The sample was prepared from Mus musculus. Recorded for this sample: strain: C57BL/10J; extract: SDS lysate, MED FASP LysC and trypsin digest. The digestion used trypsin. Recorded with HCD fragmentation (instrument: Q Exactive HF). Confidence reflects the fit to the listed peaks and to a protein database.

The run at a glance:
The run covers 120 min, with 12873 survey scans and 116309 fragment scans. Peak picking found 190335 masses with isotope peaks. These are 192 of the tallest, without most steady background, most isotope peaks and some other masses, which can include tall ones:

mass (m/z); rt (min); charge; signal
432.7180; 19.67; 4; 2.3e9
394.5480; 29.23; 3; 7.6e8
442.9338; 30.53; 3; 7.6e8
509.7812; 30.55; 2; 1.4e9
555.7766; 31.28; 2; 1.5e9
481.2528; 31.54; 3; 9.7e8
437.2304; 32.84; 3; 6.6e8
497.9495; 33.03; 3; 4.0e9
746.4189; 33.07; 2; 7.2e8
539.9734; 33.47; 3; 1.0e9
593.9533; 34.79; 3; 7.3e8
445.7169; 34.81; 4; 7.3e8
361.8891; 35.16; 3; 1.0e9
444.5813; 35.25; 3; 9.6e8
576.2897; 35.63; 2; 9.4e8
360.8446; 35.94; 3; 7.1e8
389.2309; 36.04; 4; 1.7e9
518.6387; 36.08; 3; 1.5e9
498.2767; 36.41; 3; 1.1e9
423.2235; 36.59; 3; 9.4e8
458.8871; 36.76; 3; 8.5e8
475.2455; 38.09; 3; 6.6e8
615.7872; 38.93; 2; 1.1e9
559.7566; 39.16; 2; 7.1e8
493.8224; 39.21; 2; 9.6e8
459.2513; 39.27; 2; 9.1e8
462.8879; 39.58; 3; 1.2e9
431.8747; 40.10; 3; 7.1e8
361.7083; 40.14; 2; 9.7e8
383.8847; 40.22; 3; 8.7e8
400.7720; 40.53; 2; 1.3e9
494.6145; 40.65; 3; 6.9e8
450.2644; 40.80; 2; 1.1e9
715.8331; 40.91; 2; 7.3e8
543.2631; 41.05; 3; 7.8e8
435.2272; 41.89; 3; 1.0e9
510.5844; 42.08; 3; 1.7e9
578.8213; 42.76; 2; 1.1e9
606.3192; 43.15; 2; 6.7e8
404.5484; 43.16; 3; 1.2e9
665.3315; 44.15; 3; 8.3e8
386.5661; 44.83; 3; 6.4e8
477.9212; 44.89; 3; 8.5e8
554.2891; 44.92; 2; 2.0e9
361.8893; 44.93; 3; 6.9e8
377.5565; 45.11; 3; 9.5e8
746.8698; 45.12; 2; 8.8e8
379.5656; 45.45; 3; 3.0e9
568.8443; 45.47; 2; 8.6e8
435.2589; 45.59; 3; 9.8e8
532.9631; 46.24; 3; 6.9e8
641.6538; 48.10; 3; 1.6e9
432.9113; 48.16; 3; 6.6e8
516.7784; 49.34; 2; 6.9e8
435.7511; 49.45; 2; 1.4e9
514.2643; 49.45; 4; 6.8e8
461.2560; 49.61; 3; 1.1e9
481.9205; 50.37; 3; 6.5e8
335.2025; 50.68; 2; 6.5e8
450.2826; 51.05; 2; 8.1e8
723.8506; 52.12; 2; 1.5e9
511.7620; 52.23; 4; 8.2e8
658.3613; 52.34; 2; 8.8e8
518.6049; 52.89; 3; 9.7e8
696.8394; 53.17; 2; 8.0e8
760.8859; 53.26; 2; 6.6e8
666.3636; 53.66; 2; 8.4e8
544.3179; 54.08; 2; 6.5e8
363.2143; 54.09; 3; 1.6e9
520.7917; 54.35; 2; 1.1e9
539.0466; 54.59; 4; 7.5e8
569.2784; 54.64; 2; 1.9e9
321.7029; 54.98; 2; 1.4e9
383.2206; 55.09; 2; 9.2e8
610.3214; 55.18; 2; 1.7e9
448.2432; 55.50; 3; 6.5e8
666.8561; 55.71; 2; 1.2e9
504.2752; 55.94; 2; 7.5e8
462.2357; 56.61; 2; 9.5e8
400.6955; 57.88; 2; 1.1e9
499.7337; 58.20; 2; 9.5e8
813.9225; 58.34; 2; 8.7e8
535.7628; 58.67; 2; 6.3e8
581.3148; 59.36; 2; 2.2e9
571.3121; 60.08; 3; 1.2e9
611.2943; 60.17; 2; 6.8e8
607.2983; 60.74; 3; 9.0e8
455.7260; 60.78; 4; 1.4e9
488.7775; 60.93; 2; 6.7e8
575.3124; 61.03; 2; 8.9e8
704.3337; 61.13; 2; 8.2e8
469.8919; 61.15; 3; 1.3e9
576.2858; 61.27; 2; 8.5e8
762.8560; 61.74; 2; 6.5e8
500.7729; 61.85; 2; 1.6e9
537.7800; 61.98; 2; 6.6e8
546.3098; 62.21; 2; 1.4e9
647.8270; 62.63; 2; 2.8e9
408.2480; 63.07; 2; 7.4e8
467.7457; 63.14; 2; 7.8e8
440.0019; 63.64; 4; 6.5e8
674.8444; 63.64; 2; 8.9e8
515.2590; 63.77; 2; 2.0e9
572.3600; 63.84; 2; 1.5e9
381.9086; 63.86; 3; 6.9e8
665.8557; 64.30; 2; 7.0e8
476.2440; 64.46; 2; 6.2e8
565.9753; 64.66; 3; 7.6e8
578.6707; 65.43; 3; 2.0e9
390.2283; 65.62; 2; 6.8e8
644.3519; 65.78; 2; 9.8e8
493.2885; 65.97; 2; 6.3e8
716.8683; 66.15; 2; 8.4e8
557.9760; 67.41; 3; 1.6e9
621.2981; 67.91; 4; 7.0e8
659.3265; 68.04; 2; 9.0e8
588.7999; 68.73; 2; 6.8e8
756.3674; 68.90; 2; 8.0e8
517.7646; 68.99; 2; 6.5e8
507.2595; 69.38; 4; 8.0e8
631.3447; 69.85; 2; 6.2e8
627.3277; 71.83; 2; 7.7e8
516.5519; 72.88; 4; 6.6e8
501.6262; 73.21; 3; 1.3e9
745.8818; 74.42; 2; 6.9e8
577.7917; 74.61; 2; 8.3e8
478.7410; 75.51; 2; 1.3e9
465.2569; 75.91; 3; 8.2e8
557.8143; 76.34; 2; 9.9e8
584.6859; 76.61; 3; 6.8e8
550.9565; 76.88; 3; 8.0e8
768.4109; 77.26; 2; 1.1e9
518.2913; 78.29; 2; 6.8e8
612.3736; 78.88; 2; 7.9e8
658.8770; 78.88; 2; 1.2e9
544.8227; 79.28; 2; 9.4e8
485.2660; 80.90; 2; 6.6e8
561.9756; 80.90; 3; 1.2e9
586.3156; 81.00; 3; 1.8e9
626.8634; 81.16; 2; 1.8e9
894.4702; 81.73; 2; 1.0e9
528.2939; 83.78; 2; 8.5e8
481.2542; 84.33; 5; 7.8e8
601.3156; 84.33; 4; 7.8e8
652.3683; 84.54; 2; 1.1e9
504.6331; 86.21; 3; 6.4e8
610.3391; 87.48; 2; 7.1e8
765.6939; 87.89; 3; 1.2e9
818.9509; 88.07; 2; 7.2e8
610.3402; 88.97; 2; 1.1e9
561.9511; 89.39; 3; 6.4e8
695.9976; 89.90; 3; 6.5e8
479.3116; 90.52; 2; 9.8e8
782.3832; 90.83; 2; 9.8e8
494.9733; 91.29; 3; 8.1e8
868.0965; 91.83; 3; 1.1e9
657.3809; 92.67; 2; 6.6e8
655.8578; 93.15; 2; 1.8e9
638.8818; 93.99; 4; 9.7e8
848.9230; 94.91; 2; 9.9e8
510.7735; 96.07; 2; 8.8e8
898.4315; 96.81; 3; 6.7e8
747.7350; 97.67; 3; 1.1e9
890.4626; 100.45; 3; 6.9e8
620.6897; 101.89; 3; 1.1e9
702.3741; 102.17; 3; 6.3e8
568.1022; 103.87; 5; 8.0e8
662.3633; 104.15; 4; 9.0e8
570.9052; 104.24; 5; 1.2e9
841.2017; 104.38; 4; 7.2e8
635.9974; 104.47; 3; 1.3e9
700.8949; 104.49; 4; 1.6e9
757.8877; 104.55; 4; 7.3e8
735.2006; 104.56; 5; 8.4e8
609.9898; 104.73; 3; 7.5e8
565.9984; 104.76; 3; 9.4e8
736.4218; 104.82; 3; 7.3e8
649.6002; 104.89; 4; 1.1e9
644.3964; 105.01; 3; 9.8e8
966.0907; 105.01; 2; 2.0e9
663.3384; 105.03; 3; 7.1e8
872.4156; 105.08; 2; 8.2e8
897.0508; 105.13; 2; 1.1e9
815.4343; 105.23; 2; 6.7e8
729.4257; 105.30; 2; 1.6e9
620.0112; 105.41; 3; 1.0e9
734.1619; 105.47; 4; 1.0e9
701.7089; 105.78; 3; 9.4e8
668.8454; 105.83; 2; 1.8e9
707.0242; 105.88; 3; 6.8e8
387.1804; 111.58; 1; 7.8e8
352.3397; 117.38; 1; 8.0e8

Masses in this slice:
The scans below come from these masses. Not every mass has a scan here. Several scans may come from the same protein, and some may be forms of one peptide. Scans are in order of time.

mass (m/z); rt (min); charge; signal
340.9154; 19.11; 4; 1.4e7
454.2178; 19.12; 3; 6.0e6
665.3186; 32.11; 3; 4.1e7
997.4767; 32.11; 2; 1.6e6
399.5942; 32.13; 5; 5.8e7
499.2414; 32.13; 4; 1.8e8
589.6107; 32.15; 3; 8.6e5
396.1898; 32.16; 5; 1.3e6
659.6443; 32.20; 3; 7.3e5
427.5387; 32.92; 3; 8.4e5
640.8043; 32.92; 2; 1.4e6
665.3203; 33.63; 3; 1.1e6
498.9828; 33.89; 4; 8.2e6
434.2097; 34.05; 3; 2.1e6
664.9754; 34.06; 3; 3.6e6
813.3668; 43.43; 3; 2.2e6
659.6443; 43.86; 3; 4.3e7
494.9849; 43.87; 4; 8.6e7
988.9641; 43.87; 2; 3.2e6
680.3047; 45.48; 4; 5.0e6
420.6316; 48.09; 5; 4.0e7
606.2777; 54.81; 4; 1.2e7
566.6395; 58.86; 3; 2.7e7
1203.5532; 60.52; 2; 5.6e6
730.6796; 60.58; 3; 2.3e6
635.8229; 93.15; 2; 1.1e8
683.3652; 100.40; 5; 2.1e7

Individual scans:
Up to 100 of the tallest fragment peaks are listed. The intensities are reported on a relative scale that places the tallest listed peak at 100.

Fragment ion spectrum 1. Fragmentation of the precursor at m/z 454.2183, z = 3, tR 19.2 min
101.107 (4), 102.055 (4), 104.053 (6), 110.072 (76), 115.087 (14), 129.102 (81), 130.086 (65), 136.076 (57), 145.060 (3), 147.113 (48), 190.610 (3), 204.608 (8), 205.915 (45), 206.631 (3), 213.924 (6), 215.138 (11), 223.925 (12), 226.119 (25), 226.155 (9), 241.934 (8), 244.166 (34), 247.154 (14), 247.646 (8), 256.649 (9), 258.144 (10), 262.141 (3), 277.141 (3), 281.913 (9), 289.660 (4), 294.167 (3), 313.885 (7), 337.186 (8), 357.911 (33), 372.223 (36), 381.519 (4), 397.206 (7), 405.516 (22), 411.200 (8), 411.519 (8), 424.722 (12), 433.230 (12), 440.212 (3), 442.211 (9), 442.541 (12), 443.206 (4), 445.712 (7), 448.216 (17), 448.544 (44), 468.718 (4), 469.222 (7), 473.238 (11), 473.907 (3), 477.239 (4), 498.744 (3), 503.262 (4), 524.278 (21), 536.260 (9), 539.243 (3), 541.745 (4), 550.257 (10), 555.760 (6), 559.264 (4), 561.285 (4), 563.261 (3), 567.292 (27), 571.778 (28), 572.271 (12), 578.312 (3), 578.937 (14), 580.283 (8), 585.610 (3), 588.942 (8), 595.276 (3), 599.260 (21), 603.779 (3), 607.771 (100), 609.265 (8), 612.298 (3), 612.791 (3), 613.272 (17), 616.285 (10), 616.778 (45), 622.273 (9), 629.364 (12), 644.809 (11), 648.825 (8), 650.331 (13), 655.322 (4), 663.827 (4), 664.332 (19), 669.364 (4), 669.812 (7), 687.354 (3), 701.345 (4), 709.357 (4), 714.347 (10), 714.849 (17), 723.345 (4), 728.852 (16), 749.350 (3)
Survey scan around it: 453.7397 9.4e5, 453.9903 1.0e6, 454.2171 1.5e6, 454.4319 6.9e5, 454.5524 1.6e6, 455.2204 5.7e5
Fragment ions:
  147.113 y1
  262.141 y2
  612.298 y10++
  294.167 b2
  204.608 b3++
  578.312 b5
  289.660 b5++
  709.357 b6
  433.230 b7++
  498.744 b8++
  550.257 b9++
  607.771 b10++
  129.102 y1-H2O
  130.086 y1-NH3
  468.718 y8-NH3++
  603.779 y10-NH3++
  277.141 b2-NH3
  561.285 b5-NH3
  424.722 b7-NH3++
  541.745 b9-NH3++
  599.260 b10-NH3++
  448.216 precursor-H2O+++
  448.544 precursor-NH3+++
  101.107 imm. K
  104.053 imm. M
  110.072 imm. H
Peptide candidates:
- HRNLGMRMCDK: 0.99

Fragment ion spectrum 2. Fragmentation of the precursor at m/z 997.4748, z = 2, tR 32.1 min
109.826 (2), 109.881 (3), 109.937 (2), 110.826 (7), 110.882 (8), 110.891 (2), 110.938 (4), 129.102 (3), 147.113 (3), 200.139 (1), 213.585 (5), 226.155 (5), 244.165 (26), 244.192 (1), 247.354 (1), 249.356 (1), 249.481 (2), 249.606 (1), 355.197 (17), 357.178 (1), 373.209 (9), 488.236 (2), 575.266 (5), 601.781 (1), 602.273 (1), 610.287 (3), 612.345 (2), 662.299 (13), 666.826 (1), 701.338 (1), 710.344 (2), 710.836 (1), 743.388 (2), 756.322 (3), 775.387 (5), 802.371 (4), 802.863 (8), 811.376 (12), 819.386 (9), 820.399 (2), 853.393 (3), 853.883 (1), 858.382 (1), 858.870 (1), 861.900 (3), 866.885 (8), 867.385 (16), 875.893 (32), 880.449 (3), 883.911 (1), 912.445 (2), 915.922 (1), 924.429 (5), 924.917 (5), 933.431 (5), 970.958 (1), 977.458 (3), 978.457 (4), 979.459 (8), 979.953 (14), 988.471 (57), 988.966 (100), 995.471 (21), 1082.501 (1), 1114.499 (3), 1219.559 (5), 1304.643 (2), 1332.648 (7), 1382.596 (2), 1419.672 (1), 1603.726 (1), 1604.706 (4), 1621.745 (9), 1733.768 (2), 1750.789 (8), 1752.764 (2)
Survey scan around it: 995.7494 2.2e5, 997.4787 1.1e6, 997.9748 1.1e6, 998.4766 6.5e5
Fragment ions:
  147.113 y1
  244.165 y2
  373.209 y3
  488.236 y4
  575.266 y5
  662.299 y6
  775.387 y7
  912.445 y8
  1114.499 y10
  1382.596 y12
  819.386 y14++
  883.911 y15++
  933.431 y16++
  357.178 b3
  612.345 b5
  743.388 b6
  880.449 b7
  995.471 b8
  1082.501 b9
  1219.559 b10
  610.287 b10++
  1332.648 b11
  666.826 b11++
  1419.672 b12
  710.344 b12++
  1621.745 b14
  811.376 b14++
  1750.789 b15
  875.893 b15++
  924.429 b16++
  129.102 y1-H2O
  226.155 y2-H2O
  355.197 y3-H2O
  924.917 y16-NH3++
  977.458 b8-H2O
  978.457 b8-NH3
  601.781 b10-NH3++
  701.338 b12-H2O++
  1603.726 b14-H2O
  1604.706 b14-NH3
  802.371 b14-H2O++
  802.863 b14-NH3++
  1733.768 b15-NH3
  866.885 b15-H2O++
  867.385 b15-NH3++
  915.922 b16-NH3++
  200.139 a2
  988.471 precursor-H2O++
  988.966 precursor-NH3++
Peptide candidates:
- QVEVRMHDSHLSSDEPK: 0.99

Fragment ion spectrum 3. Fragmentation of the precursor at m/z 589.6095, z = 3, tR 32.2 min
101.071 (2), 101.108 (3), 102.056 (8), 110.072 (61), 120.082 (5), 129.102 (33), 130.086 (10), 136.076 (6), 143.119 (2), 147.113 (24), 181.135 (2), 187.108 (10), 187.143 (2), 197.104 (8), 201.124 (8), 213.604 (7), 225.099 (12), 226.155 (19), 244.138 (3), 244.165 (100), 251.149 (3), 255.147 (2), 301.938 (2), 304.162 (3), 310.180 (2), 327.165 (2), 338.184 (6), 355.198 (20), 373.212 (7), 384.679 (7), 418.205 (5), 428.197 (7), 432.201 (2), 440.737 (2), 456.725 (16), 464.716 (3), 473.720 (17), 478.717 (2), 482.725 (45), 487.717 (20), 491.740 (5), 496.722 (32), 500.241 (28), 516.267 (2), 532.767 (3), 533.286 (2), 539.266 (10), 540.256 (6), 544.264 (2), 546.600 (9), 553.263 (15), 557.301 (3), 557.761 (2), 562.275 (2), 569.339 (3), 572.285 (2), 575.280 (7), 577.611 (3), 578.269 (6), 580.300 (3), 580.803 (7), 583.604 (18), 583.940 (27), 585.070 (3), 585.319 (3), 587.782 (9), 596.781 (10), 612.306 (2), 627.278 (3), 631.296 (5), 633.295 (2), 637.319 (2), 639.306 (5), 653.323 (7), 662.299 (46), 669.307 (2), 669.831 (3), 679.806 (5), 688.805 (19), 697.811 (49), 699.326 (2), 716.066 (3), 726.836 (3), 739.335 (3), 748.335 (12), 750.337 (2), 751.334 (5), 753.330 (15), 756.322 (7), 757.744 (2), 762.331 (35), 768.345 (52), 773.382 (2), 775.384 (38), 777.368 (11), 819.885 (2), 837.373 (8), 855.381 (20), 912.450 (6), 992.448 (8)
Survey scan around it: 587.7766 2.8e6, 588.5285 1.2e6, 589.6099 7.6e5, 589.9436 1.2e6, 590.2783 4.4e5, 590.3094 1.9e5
Relative to scan 2, the neutral mass is about 227.13 Da lighter. Shared peaks include scan 2's y1, y2, y3, y6, y7 and y8. Moved by the same mass: scan 2's b6 to 516.267 (b4 here), b7 to 653.323 (b5 here), b8 to 768.345 (b6 here), b9 to 855.381 (b7 here), b10 to 992.448 (b8 here).
Fragment ions:
  147.113 y1
  244.165 y2
  373.212 y3
  187.108 y3++
  662.299 y6
  775.384 y7
  912.450 y8
  456.725 y8++
  500.241 y9++
  557.761 y10++
  516.267 b4
  653.323 b5
  327.165 b5++
  768.345 b6
  384.679 b6++
  855.381 b7
  428.197 b7++
  992.448 b8
  496.722 b8++
  553.263 b9++
  596.781 b10++
  697.811 b12++
  762.331 b13++
  129.102 y1-H2O
  130.086 y1-NH3
  226.155 y2-H2O
  355.198 y3-H2O
  750.337 b6-H2O
  837.373 b7-H2O
  487.717 b8-H2O++
  544.264 b9-H2O++
  587.782 b10-H2O++
  631.296 b11-H2O++
  688.805 b12-H2O++
  753.330 b13-H2O++
  102.056 a1
  201.124 a2
  583.604 precursor-H2O+++
  583.940 precursor-NH3+++
  197.104 int SH-CO
  225.099 int SH
  251.149 int HL
  338.184 int SHL
  101.108 imm. K
  110.072 imm. H
Peptide candidates:
- EVRMHDSHLSSDEPK: 0.99

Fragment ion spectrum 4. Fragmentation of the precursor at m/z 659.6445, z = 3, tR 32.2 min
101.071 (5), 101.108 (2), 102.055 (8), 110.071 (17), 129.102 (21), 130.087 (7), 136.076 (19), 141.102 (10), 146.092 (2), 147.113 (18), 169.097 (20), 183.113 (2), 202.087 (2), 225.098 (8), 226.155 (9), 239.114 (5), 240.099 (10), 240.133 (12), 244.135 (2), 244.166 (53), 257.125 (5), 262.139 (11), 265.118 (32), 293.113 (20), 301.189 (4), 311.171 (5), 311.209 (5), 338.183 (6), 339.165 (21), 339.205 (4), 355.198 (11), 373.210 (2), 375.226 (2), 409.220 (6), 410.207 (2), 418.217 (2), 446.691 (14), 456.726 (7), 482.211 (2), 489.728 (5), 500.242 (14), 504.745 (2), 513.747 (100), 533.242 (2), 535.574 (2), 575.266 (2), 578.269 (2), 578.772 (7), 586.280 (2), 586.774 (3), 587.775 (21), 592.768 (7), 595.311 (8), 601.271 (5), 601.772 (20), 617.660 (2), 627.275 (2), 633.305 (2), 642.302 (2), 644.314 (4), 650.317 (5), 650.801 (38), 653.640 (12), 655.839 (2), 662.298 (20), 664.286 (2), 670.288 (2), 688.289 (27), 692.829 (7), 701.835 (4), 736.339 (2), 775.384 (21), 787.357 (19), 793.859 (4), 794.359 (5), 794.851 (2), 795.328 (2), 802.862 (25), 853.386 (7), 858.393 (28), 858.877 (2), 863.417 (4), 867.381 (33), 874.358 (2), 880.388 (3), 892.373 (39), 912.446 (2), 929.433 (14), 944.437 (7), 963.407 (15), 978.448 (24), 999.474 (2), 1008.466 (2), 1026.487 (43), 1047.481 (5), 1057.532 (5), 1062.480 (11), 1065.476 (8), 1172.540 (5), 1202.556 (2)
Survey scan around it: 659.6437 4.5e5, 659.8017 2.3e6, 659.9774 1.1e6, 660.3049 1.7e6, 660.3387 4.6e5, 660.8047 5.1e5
Compared with scan 2, the neutral mass is about 17.02 Da lighter. The peaks in common include scan 2's y1, y2, y3, y5, y6, y7 and y8. Moved by the same mass, divided by the ion's charge: scan 2's b5 to 595.311, b7 to 863.417, b8 to 978.448, b9 to 1065.476, b10++ to 601.772.
Fragment ions:
  147.113 y1
  244.166 y2
  373.210 y3
  575.266 y5
  662.298 y6
  775.384 y7
  912.446 y8
  456.726 y8++
  999.474 y9
  500.242 y9++
  595.311 b5
  863.417 b7
  978.448 b8
  489.728 b8++
  1065.476 b9
  533.242 b9++
  601.772 b10++
  701.835 b12++
  802.862 b14++
  867.381 b15++
  129.102 y1-H2O
  130.087 y1-NH3
  226.155 y2-H2O
  355.198 y3-H2O
  1047.481 b9-H2O
  592.768 b10-H2O++
  692.829 b12-H2O++
  736.339 b13-H2O++
  793.859 b14-H2O++
  858.877 b15-NH3++
  183.113 a2
  653.640 precursor-H2O+++
  338.183 int SHL
  101.071 imm. Q
  101.108 imm. K
  102.055 imm. E
  110.071 imm. H
  794.359 b14-H2O++ iso1
Peptide candidates:
- (pyro)-QVEVRMHDSHLSSDEPK: 0.99

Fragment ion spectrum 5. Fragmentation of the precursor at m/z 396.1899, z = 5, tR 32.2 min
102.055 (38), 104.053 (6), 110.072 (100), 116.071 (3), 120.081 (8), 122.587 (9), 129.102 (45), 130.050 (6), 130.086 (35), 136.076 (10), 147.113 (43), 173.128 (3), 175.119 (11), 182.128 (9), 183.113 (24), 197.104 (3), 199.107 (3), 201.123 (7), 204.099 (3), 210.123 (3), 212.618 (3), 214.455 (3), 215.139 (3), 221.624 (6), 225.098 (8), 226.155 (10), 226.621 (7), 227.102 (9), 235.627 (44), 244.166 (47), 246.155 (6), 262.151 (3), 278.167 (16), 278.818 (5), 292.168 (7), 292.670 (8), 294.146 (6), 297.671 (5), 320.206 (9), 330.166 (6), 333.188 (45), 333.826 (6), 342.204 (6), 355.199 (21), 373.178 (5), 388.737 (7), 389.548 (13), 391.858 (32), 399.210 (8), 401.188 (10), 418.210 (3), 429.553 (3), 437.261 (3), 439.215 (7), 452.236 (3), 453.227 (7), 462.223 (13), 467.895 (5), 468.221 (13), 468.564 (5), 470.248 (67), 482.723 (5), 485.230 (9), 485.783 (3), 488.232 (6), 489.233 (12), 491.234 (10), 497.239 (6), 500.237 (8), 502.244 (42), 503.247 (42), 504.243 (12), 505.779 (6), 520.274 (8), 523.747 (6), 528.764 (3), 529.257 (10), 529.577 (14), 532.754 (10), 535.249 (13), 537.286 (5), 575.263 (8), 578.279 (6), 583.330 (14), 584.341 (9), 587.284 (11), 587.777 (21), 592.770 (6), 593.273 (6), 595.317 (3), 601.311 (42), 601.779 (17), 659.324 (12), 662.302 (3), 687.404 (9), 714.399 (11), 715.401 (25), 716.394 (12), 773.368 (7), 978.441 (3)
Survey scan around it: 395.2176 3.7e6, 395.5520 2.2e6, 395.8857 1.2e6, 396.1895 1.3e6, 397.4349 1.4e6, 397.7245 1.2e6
Same neutral mass as scan 4, in a different charge state and at about the same time. The peaks in common include that scan's b5, b8, b10++, y1, y2, y5, y6 and y9++.
Fragment ions:
  147.113 y1
  244.166 y2
  122.587 y2++
  488.232 y4
  575.263 y5
  662.302 y6
  500.237 y9++
  333.826 y9+++
  439.215 b4
  595.317 b5
  978.441 b8
  601.779 b10++
  468.221 b12+++
  497.239 b13+++
  129.102 y1-H2O
  130.086 y1-NH3
  226.155 y2-H2O
  355.199 y3-H2O
  491.234 y9-H2O++
  592.770 b10-H2O++
  183.113 a2
  102.055 imm. E
  104.053 imm. M
  110.072 imm. H
  593.273 b10-H2O++ iso1
Peptide candidates:
- (pyro)-QVEVRMHDSHLSSDEPK: 0.99

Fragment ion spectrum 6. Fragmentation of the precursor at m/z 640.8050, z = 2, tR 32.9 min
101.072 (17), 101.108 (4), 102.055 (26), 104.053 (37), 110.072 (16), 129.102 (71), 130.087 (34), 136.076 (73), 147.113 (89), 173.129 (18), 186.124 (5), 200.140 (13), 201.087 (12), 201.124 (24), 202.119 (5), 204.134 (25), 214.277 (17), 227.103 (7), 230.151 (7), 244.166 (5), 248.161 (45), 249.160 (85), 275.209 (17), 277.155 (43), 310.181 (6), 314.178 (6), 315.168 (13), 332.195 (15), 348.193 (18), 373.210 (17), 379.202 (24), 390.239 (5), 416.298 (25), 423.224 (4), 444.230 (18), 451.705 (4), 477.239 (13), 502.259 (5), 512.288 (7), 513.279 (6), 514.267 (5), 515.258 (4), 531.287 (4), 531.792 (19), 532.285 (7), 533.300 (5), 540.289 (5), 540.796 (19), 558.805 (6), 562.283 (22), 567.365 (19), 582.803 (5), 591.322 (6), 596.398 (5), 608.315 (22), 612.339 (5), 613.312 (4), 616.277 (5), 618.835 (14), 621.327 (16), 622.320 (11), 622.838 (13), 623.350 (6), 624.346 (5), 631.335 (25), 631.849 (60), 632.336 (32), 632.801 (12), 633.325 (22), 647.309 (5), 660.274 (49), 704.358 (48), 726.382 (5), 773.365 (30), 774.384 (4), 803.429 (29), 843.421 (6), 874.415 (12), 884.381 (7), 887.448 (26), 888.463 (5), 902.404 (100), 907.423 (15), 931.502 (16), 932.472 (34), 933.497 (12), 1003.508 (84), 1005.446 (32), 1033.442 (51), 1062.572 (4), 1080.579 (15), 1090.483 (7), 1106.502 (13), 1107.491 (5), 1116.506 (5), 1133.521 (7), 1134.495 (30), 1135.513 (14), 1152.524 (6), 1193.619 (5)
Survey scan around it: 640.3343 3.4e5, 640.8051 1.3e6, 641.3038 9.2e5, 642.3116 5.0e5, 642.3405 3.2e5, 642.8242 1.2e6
Fragment ions:
  147.113 y1
  248.161 y2
  379.202 y3
  621.327 y5
  660.274 b5
  773.365 b6
  902.404 b7
  451.705 b7++
  1033.442 b8
  1134.495 b9
  129.102 y1-H2O
  130.087 y1-NH3
  230.151 y2-H2O
  1106.502 y9-H2O
  884.381 b7-H2O
  1005.446 a8
  101.072 imm. Q
  101.108 imm. K
  102.055 imm. E
  104.053 imm. M
Peptide candidates:
- RMQEDIEMTK: 0.99

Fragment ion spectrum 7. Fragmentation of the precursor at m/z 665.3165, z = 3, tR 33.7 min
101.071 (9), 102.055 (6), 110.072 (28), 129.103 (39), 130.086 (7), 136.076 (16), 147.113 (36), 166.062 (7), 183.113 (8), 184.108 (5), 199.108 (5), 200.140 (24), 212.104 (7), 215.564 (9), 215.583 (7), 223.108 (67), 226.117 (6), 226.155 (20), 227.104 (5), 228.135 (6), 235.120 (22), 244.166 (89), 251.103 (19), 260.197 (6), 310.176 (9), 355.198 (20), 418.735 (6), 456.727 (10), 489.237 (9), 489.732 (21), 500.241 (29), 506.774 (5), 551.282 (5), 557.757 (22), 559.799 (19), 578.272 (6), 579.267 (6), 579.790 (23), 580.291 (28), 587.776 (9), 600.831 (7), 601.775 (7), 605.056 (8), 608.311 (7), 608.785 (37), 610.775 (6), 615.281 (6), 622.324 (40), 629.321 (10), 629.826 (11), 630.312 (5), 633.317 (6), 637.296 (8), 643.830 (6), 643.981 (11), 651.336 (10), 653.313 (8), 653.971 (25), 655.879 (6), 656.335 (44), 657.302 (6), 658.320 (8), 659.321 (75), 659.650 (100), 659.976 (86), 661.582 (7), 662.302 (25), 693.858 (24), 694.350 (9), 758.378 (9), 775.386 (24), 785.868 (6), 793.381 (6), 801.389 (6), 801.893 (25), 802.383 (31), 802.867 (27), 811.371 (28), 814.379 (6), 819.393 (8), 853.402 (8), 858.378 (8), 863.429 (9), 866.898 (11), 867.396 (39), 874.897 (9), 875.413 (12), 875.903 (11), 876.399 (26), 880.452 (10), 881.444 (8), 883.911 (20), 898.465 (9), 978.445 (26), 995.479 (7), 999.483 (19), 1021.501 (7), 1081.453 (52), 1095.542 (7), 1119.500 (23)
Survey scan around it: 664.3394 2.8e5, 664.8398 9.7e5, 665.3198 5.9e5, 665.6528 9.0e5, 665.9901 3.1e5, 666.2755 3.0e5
The same neutral mass as scan 2, in a different charge state, but 2 min later. The peaks in common include scan 2's b14++, b15++, y1, y2, y6, y7, y14++ and y15++.
Fragment ions:
  147.113 y1
  244.166 y2
  662.302 y6
  775.386 y7
  456.727 y8++
  999.483 y9
  500.241 y9++
  557.757 y10++
  819.393 y14++
  883.911 y15++
  228.135 b2
  880.452 b7
  995.479 b8
  811.371 b14++
  875.903 b15++
  129.103 y1-H2O
  130.086 y1-NH3
  226.155 y2-H2O
  355.198 y3-H2O
  874.897 y15-H2O++
  863.429 b7-NH3
  978.445 b8-NH3
  489.237 b8-H2O++
  489.732 b8-NH3++
  601.775 b10-NH3++
  658.320 b11-NH3++
  802.867 b14-NH3++
  866.898 b15-H2O++
  867.396 b15-NH3++
  101.071 a1
  200.140 a2
  659.321 precursor-H2O+++
  659.650 precursor-NH3+++
  199.108 int EP-CO
  227.104 int EP
  102.055 imm. E
  110.072 imm. H
Peptide candidates:
- QVEVRMHDSHLSSDEPK: 0.99

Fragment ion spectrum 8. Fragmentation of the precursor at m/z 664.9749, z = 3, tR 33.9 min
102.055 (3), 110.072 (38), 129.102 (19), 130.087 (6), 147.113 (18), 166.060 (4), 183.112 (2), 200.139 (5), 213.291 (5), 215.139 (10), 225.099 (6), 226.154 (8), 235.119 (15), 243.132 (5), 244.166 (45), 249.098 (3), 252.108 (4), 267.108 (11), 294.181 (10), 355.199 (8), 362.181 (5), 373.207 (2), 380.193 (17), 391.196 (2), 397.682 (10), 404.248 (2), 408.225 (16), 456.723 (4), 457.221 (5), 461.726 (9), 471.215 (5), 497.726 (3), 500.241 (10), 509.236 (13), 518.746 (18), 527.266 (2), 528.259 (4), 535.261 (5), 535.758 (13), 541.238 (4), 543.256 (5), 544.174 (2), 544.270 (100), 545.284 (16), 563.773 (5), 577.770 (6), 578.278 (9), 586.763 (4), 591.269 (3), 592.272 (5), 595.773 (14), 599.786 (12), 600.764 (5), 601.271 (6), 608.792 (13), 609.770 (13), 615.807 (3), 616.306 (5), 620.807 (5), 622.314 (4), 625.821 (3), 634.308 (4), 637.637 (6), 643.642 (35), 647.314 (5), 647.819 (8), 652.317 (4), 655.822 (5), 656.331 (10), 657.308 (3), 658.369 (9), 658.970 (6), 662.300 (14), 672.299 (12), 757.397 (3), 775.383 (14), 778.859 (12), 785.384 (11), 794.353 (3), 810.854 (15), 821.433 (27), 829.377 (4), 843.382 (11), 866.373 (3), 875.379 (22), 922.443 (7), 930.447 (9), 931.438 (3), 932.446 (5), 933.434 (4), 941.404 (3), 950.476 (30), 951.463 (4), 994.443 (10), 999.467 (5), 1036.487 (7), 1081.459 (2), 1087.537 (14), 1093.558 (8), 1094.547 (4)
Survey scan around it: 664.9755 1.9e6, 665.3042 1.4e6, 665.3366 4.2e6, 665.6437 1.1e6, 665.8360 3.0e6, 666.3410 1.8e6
Against scan 5, the neutral mass is about 15.99 Da heavier. The peaks in common include that scan's y1, y2, y6 and y9++. Moved by the same mass, divided by the ion's charge: scan 5's b8 to 994.443, b10++ to 609.770.
Fragment ions:
  147.113 y1
  244.166 y2
  373.207 y3
  662.300 y6
  775.383 y7
  456.723 y8++
  999.467 y9
  500.241 y9++
  994.443 b8
  497.726 b8++
  541.238 b9++
  609.770 b10++
  810.854 b14++
  875.379 b15++
  129.102 y1-H2O
  130.087 y1-NH3
  226.154 y2-H2O
  355.199 y3-H2O
  471.215 y4-NH3
  932.446 y16-H2O++
  930.447 b8-CH4SO
  600.764 b10-H2O++
  657.308 b11-H2O++
  866.373 b15-H2O++
  183.112 a2
  643.642 precursor-CH4SO+++
  658.970 precursor-H2O+++
  102.055 imm. E
  110.072 imm. H
  601.271 b10-H2O++ iso1
Peptide candidates:
- (pyro)-QVEVRM(ox)HDSHLSSDEPK: 0.90
Probable second peptide in the scan: LEHEYIHNFK/2 at m/z 665.33, with b2 243.132, y2 294.181, b3 380.193, y3 408.225, b4 509.236, y4 545.284, y5 658.369, b5 672.299, b6 785.384, y6 821.433, b7 922.443, y7 950.476, b8 1036.487, y8 1087.537

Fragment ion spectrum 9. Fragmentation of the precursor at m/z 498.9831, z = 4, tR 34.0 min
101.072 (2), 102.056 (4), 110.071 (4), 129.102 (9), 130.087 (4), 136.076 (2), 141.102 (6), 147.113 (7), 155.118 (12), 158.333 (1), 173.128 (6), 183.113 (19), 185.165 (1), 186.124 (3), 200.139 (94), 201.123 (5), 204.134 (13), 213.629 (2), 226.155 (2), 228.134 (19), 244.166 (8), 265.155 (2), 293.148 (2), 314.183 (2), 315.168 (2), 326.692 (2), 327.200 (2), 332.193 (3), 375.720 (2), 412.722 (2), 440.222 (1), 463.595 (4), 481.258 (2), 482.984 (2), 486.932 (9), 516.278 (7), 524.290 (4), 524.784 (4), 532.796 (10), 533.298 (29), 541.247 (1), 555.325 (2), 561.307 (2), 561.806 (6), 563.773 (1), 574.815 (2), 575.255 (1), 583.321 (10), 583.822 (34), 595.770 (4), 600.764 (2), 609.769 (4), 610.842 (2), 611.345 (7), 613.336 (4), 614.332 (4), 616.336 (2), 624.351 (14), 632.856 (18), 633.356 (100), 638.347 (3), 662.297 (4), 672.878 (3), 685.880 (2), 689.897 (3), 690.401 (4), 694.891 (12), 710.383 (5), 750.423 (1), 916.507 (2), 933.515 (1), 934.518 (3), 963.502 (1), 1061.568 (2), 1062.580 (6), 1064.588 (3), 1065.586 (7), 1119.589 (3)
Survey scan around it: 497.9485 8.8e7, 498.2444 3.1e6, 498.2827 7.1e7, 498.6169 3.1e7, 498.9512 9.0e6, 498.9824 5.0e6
Same neutral mass as scan 8, at another charge and at about the same time. Shared peaks include scan 8's b9++, b10++, y1, y2 and y6.
Fragment ions:
  147.113 y1
  244.166 y2
  662.297 y6
  541.247 b9++
  609.769 b10++
  129.102 y1-H2O
  130.087 y1-NH3
  226.155 y2-H2O
  600.764 b10-H2O++
  183.113 a2
  482.984 precursor-CH4SO++++
  101.072 imm. Q
  102.056 imm. E
  110.071 imm. H
Peptide candidates:
- (pyro)-QVEVRM(ox)HDSHLSSDEPK: 0.90
Probable second peptide in the scan: NIVTPRTPPPSQGK/3 at m/z 497.95, with y2 204.134, b2 228.134, b3 327.200, y3 332.193, y5 516.278, y7 710.383, y10 1064.588

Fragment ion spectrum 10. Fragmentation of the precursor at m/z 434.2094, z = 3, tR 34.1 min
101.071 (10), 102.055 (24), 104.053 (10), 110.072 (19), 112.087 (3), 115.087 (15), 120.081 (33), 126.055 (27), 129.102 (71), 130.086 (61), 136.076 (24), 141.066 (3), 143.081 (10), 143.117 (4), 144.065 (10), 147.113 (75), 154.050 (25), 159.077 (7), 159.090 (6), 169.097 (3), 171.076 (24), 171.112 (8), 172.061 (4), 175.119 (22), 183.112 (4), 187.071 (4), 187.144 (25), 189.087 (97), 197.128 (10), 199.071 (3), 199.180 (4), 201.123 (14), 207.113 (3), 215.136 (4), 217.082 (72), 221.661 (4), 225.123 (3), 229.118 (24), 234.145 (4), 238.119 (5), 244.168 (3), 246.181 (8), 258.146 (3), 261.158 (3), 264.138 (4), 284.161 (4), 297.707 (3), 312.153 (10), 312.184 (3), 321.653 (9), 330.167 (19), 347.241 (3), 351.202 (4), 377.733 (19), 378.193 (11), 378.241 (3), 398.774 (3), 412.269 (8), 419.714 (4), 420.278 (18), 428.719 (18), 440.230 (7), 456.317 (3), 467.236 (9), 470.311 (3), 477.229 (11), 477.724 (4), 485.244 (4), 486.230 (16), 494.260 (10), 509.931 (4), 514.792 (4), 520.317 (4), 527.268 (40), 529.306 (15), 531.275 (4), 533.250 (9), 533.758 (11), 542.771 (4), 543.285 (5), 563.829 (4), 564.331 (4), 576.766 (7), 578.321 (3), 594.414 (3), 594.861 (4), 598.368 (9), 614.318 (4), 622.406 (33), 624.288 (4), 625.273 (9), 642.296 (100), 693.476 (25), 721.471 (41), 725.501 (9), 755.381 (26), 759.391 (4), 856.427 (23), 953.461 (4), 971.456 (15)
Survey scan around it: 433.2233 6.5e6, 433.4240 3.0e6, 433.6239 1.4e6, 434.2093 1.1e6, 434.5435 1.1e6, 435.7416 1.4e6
Fragment ions:
  175.119 y1
  527.268 y4
  264.138 y4++
  642.296 y5
  321.653 y5++
  755.381 y6
  378.193 y6++
  856.427 y7
  428.719 y7++
  971.456 y8
  486.230 y8++
  542.771 y9++
  217.082 b2
  330.167 b3
  624.288 y5-H2O
  625.273 y5-NH3
  419.714 y7-H2O++
  477.229 y8-H2O++
  477.724 y8-NH3++
  199.071 b2-H2O
  312.153 b3-H2O
  189.087 a2
  101.071 imm. Q
  102.055 imm. E
  110.072 imm. H
  112.087 imm. R-NH3
Peptide candidates:
- SELDTIDSQHR: 0.99

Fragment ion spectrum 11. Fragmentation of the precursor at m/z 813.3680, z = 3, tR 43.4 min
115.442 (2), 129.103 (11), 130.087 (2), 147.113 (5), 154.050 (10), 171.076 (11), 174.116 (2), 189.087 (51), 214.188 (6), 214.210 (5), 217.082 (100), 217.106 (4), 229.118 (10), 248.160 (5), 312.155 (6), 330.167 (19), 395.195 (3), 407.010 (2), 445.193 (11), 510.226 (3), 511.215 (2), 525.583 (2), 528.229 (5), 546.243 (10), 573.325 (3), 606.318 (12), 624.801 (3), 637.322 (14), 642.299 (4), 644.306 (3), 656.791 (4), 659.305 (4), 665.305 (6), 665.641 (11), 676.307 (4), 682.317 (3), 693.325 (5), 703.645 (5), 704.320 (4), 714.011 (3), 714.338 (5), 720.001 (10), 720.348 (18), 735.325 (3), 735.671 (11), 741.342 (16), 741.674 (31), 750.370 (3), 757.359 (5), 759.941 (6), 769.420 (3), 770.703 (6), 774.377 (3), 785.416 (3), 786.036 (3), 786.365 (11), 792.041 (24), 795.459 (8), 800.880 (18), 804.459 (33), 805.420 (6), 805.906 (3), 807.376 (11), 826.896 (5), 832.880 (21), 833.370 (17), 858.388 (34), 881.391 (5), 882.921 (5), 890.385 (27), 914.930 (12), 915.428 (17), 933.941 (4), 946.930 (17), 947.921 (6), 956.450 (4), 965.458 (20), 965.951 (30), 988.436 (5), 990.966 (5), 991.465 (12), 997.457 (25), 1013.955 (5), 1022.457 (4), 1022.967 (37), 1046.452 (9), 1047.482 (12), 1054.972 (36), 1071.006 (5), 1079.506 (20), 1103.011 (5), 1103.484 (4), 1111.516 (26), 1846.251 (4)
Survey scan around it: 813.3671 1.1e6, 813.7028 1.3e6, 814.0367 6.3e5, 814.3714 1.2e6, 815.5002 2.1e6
Relative to scan 10, this peptide measures about 1137.48 Da heavier. Recurring here: scan 10's b2 and b3. Moved by the same mass, divided by the ion's charge: that scan's y4++ to 832.880 (y13++ here), y5++ to 890.385 (y14++ here), y6++ to 946.930 (y15++ here), y7++ to 997.457 (y16++ here), y8++ to 1054.972 (y17++ here).
Fragment ions:
  147.113 y1
  248.160 y2
  395.195 y3
  637.322 y5
  881.391 y7
  656.791 y10++
  832.880 y13++
  890.385 y14++
  946.930 y15++
  997.457 y16++
  1054.972 y17++
  703.645 y17+++
  1111.516 y18++
  741.342 y18+++
  217.082 b2
  330.167 b3
  445.193 b4
  546.243 b5
  1022.457 b17++
  129.103 y1-H2O
  130.087 y1-NH3
  573.325 y5-CH4SO
  735.325 y6-NH3
  624.801 y10-CH4SO++
  858.388 y14-CH4SO++
  914.930 y15-CH4SO++
  965.458 y16-CH4SO++
  988.436 y16-H2O++
  1022.967 y17-CH4SO++
  1046.452 y17-NH3++
  1079.506 y18-CH4SO++
  1103.011 y18-NH3++
  312.155 b3-H2O
  528.229 b5-H2O
  189.087 a2
  807.376 precursor-H2O+++
  229.118 int LD
  741.674 y18+++ iso1
  915.428 y15-CH4SO++ iso1
  965.951 y16-CH4SO++ iso1
Peptide candidates:
- SELDTIDSQHRM(ox)QEDIEM(ox)TK: 0.99

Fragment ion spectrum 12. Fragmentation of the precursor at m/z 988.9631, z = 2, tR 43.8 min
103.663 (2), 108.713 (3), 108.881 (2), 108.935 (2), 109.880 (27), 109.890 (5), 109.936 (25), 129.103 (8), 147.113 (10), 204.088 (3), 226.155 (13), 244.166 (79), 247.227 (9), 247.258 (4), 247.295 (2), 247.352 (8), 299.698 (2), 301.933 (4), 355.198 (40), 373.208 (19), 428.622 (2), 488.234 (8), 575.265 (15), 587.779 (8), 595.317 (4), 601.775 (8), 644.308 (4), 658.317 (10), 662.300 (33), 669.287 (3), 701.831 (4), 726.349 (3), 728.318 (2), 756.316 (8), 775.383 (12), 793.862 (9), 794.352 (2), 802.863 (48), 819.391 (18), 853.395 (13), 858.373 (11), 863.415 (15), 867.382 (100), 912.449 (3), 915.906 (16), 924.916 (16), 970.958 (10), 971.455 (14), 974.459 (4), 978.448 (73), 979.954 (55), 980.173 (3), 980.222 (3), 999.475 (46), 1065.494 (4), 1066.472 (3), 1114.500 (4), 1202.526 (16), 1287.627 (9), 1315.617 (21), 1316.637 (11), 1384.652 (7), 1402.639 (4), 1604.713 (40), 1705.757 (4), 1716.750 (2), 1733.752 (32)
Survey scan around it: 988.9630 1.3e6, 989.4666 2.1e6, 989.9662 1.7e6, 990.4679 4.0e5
Same neutral mass as scan 4, in a different charge state, but 12 min later. Recurring here: that scan's y1, y2, y3, y5, y6, y7, y8 and y9.
Fragment ions:
  147.113 y1
  244.166 y2
  373.208 y3
  488.234 y4
  575.265 y5
  662.300 y6
  775.383 y7
  912.449 y8
  999.475 y9
  1114.500 y10
  819.391 y14++
  595.317 b5
  863.415 b7
  978.448 b8
  1202.526 b10
  601.775 b10++
  1315.617 b11
  658.317 b11++
  1402.639 b12
  701.831 b12++
  1604.713 b14
  802.863 b14++
  1733.752 b15
  867.382 b15++
  915.906 b16++
  129.103 y1-H2O
  226.155 y2-H2O
  355.198 y3-H2O
  1384.652 b12-H2O
  793.862 b14-H2O++
  794.352 b14-NH3++
  858.373 b15-H2O++
  1287.627 a11
  1705.757 a15
  979.954 precursor-H2O++
Peptide candidates:
- (pyro)-QVEVRMHDSHLSSDEPK: 0.99

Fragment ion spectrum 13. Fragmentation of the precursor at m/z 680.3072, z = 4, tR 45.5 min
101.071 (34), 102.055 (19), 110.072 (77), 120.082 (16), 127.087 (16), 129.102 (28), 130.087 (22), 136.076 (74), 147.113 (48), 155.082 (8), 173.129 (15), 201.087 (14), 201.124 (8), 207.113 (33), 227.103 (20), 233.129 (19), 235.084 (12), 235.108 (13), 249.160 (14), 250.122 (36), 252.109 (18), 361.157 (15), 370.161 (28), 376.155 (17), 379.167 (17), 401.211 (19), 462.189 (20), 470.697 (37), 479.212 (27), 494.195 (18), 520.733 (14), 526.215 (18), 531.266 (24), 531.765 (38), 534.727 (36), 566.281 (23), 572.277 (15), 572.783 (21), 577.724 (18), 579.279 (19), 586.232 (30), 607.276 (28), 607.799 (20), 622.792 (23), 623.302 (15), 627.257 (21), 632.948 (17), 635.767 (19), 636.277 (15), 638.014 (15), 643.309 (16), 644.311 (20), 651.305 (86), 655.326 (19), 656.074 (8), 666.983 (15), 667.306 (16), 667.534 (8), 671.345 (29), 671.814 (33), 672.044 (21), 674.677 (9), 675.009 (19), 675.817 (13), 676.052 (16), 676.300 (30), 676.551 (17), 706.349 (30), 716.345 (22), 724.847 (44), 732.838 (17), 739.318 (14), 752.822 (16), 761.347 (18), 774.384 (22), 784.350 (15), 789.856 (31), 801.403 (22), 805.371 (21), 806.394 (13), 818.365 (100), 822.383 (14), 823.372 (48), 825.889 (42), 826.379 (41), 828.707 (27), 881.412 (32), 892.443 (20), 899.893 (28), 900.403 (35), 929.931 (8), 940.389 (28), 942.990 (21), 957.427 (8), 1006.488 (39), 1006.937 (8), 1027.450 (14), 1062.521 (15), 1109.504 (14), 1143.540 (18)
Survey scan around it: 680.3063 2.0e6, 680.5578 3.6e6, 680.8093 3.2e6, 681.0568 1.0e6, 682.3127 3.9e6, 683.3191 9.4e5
Fragment ions:
  147.113 y1
  250.122 y2
  379.167 y3
  494.195 y4
  607.276 y5
  706.349 y6
  892.443 y8
  1006.488 y9
  1143.540 y10
  572.277 y10++
  607.799 y11++
  643.309 y12++
  724.847 y13++
  774.384 y14++
  825.889 y15++
  252.109 b2
  739.318 b6
  370.161 b6++
  940.389 b8
  470.697 b8++
  534.727 b9++
  586.232 b10++
  635.767 b11++
  752.822 b13++
  1006.937 b18++
  129.102 y1-H2O
  130.087 y1-NH3
  361.157 y3-H2O
  716.345 y13-NH3++
  881.412 y16-NH3++
  235.084 b2-NH3
  462.189 b8-NH3++
  526.215 b9-NH3++
  577.724 b10-NH3++
  627.257 b11-NH3++
  676.052 precursor-NH3++++
  207.113 int YA-CO
  235.108 int YA
  101.071 imm. Q
  102.055 imm. E
  110.072 imm. H
  136.076 imm. Y
  572.783 y10++ iso1
  676.300 precursor-NH3++++ iso1
  676.551 precursor-NH3++++ iso2
Peptide candidates:
- NHRESN(deam)SNQCVYAAHNSVVIDECK: 0.90

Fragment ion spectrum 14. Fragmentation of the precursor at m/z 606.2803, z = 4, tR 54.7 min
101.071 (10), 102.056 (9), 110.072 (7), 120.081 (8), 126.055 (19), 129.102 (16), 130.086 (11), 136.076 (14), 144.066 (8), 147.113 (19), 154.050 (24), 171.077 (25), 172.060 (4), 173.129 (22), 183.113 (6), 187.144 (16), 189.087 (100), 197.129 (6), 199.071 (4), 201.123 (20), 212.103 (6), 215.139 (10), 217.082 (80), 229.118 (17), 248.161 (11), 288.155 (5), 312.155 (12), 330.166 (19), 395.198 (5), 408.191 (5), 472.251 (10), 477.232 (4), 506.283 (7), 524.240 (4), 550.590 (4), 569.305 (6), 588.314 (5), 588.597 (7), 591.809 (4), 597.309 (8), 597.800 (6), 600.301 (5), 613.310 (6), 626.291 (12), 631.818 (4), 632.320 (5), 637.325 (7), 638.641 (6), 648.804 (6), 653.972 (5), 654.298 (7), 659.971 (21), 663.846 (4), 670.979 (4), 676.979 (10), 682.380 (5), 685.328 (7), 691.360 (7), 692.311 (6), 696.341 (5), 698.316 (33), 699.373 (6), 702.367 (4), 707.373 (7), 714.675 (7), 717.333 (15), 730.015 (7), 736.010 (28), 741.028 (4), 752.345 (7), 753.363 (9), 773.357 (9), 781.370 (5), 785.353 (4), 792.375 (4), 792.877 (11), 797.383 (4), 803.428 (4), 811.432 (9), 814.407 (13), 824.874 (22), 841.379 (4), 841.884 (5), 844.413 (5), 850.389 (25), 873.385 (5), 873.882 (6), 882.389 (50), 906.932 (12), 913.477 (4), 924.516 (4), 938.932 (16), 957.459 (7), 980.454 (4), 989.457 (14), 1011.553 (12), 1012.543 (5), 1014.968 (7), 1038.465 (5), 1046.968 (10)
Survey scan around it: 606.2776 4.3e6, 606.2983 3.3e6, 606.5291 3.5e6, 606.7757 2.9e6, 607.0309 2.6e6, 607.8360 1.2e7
Compared with scan 11, this peptide measures about 15.99 Da lighter. The peaks in common include scan 11's b2, b3, y1, y2, y3 and y5. Shifted by that mass, divided by the ion's charge: that scan's y10++ to 648.804, y13++ to 824.874, y14++ to 882.389, y15++ to 938.932, y17++ to 1046.968.
Fragment ions:
  147.113 y1
  248.161 y2
  395.198 y3
  524.240 y4
  637.325 y5
  752.345 y6
  648.804 y10++
  717.333 y11++
  824.874 y13++
  882.389 y14++
  588.597 y14+++
  938.932 y15++
  626.291 y15+++
  659.971 y16+++
  1046.968 y17++
  698.316 y17+++
  736.010 y18+++
  217.082 b2
  330.166 b3
  129.102 y1-H2O
  130.086 y1-NH3
  685.328 y11-CH4SO++
  792.877 y13-CH4SO++
  850.389 y14-CH4SO++
  873.385 y14-H2O++
  873.882 y14-NH3++
  906.932 y15-CH4SO++
  980.454 y16-H2O++
  1014.968 y17-CH4SO++
  1038.465 y17-NH3++
  199.071 b2-H2O
  312.155 b3-H2O
  189.087 a2
  187.144 int TI-CO
  197.129 int TI-H2O
  201.123 int LD-CO
  215.139 int TI
  229.118 int LD
  101.071 imm. Q
  102.056 imm. E
  110.072 imm. H
Peptide candidates:
- SELDTIDSQHRMQEDIEM(ox)TK: 0.99

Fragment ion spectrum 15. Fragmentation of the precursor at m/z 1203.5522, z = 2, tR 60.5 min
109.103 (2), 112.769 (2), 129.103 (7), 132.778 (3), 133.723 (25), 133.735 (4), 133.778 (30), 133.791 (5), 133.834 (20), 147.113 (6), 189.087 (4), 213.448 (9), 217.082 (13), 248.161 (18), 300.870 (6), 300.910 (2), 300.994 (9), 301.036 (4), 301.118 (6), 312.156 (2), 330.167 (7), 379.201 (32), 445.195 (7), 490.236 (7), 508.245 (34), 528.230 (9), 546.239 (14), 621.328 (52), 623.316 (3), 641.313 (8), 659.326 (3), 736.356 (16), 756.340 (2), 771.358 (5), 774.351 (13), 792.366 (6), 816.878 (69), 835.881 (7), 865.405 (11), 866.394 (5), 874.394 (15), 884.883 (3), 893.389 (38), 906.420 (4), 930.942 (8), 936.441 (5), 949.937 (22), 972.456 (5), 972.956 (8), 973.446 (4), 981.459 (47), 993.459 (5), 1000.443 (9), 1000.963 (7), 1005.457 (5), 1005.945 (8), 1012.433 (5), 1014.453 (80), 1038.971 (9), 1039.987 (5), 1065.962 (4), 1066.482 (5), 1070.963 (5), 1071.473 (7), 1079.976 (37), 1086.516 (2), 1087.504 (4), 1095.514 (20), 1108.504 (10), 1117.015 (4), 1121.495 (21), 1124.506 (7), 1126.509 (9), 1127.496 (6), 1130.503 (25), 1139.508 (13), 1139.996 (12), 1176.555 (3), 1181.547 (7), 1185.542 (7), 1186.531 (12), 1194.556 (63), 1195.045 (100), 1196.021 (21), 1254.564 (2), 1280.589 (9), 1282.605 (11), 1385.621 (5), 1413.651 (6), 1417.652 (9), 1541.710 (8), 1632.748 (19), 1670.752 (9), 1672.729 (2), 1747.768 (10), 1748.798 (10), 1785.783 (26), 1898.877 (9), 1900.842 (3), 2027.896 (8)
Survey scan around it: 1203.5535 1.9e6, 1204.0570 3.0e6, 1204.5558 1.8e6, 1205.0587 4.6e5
Against scan 14, the neutral mass is about 16.00 Da lighter. Shared peaks include scan 14's b2, b3, y1 and y2. Shifted by that mass, divided by the ion's charge: that scan's y3 to 379.201, y4 to 508.245, y5 to 621.328, y6 to 736.356, y13++ to 816.878.
Fragment ions:
  147.113 y1
  248.161 y2
  379.201 y3
  508.245 y4
  621.328 y5
  736.356 y6
  865.405 y7
  993.459 y8
  1124.506 y9
  1280.589 y10
  1417.652 y11
  1632.748 y13
  816.878 y13++
  1747.768 y14
  874.394 y14++
  930.942 y15++
  981.459 y16++
  1038.971 y17++
  1095.514 y18++
  217.082 b2
  330.167 b3
  445.195 b4
  546.239 b5
  659.326 b6
  774.351 b7
  1126.509 b10
  1282.605 b11
  1413.651 b12
  1541.710 b13
  771.358 b13++
  1670.752 b14
  835.881 b14++
  1785.783 b15
  893.389 b15++
  1898.877 b16
  949.937 b16++
  2027.896 b17
  1014.453 b17++
  1079.976 b18++
  1130.503 b19++
  129.103 y1-H2O
  490.236 y4-H2O
  972.456 y16-H2O++
  972.956 y16-NH3++
  1086.516 y18-H2O++
  312.156 b3-H2O
  528.230 b5-H2O
  641.313 b6-H2O
  756.340 b7-H2O
  1108.504 b10-H2O
  884.883 b15-NH3++
  1005.457 b17-H2O++
  1005.945 b17-NH3++
  1070.963 b18-H2O++
  1071.473 b18-NH3++
  1121.495 b19-H2O++
  189.087 a2
  1194.556 precursor-H2O++
  1195.045 precursor-NH3++
Peptide candidates:
- SELDTIDSQHRMQEDIEMTK: 0.99

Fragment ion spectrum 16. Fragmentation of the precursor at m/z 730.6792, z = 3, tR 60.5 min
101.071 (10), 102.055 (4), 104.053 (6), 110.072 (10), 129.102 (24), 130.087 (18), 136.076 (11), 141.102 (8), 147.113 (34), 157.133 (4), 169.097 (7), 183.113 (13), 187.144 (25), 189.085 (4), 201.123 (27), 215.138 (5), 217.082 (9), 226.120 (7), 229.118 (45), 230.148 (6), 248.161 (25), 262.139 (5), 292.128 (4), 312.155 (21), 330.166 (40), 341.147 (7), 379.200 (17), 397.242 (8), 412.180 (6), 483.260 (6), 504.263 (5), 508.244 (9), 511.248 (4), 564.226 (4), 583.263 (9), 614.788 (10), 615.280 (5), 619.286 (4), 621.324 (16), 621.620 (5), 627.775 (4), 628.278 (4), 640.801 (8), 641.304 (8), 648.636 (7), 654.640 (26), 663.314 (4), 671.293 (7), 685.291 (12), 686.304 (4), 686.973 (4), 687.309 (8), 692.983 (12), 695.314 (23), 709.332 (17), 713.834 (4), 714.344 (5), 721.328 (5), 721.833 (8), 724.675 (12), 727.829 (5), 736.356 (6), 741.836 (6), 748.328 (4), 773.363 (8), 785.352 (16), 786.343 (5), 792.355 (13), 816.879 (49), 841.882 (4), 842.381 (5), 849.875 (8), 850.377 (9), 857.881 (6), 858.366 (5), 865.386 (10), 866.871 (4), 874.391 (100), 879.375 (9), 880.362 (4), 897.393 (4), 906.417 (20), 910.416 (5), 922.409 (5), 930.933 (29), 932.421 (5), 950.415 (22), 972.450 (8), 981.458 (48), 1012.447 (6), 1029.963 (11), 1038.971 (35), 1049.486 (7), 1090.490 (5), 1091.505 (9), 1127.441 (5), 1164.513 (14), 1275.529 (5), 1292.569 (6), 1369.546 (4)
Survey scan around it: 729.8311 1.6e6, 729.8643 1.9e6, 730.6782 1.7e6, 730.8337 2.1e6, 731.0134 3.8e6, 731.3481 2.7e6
Relative to scan 15, the neutral mass is about 216.07 Da lighter. Recurring here: that scan's y4, y5, y6, y13++, y14++, y15++, y16++ and y17++. Shifted by that mass, divided by the ion's charge: scan 15's b4 to 229.118 (b2 here), b5 to 330.166 (b3 here), b13++ to 663.314 (b11++ here), b15++ to 785.352 (b13++ here), b17++ to 906.417 (b15++ here).
Fragment ions:
  147.113 y1
  248.161 y2
  379.200 y3
  508.244 y4
  621.324 y5
  736.356 y6
  640.801 y10++
  709.332 y11++
  816.879 y13++
  874.391 y14++
  930.933 y15++
  981.458 y16++
  654.640 y16+++
  1038.971 y17++
  692.983 y17+++
  229.118 b2
  330.166 b3
  773.363 b7
  663.314 b11++
  785.352 b13++
  906.417 b15++
  129.102 y1-H2O
  130.087 y1-NH3
  230.148 y2-H2O
  972.450 y16-H2O++
  1029.963 y17-H2O++
  312.155 b3-H2O
  201.123 a2
  724.675 precursor-H2O+++
  187.144 int TI-CO
  189.085 int DT-CO
  215.138 int TI
  217.082 int DT
  101.071 imm. Q
  102.055 imm. E
  104.053 imm. M
  110.072 imm. H
  641.304 y10++ iso1
Peptide candidates:
- LDTIDSQHRMQEDIEMTK: 0.99

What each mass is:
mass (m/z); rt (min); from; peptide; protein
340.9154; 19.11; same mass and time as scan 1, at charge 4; HRNLGMRMCDK; Slc1a2
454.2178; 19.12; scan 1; HRNLGMRMCDK; Slc1a2
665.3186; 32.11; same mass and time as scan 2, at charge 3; QVEVRMHDSHLSSDEPK; Slc1a2
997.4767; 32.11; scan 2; QVEVRMHDSHLSSDEPK; Slc1a2
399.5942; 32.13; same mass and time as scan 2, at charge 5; QVEVRMHDSHLSSDEPK; Slc1a2
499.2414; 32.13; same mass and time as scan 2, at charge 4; QVEVRMHDSHLSSDEPK; Slc1a2
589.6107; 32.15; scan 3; EVRMHDSHLSSDEPK; Slc1a2
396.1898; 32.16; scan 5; (pyro)-QVEVRMHDSHLSSDEPK; Slc1a2
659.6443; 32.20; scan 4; (pyro)-QVEVRMHDSHLSSDEPK; Slc1a2
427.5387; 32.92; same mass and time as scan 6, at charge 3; RMQEDIEMTK; Slc1a2
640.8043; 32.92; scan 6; RMQEDIEMTK; Slc1a2
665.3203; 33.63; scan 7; QVEVRMHDSHLSSDEPK; Slc1a2
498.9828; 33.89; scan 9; (pyro)-QVEVRM(ox)HDSHLSSDEPK; Slc1a2
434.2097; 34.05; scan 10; SELDTIDSQHR; Slc1a2
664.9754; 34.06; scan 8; (pyro)-QVEVRM(ox)HDSHLSSDEPK; Slc1a2
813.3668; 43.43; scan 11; SELDTIDSQHRM(ox)QEDIEM(ox)TK; Slc1a2
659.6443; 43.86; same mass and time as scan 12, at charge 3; (pyro)-QVEVRMHDSHLSSDEPK; Slc1a2
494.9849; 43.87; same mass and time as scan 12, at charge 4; (pyro)-QVEVRMHDSHLSSDEPK; Slc1a2
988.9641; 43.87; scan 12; (pyro)-QVEVRMHDSHLSSDEPK; Slc1a2
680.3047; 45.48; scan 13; NHRESN(deam)SNQCVYAAHNSVVIDECK; Slc1a2
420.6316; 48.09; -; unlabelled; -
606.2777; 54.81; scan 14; SELDTIDSQHRMQEDIEM(ox)TK; Slc1a2
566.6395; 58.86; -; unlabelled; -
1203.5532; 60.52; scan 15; SELDTIDSQHRMQEDIEMTK; Slc1a2
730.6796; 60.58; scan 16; LDTIDSQHRMQEDIEMTK; Slc1a2
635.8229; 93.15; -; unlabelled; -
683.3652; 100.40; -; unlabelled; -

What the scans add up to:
- Scans 1, 2, 3, 4, 5, 6, 7, 8, 9, 10, 11, 12, 13, 14, 15 and 16: 8 peptides of Excitatory amino acid transporter 2 (Slc1a2, P43006). These scans cover residues 13-40, 498-517 and 526-549 of its 572 residues.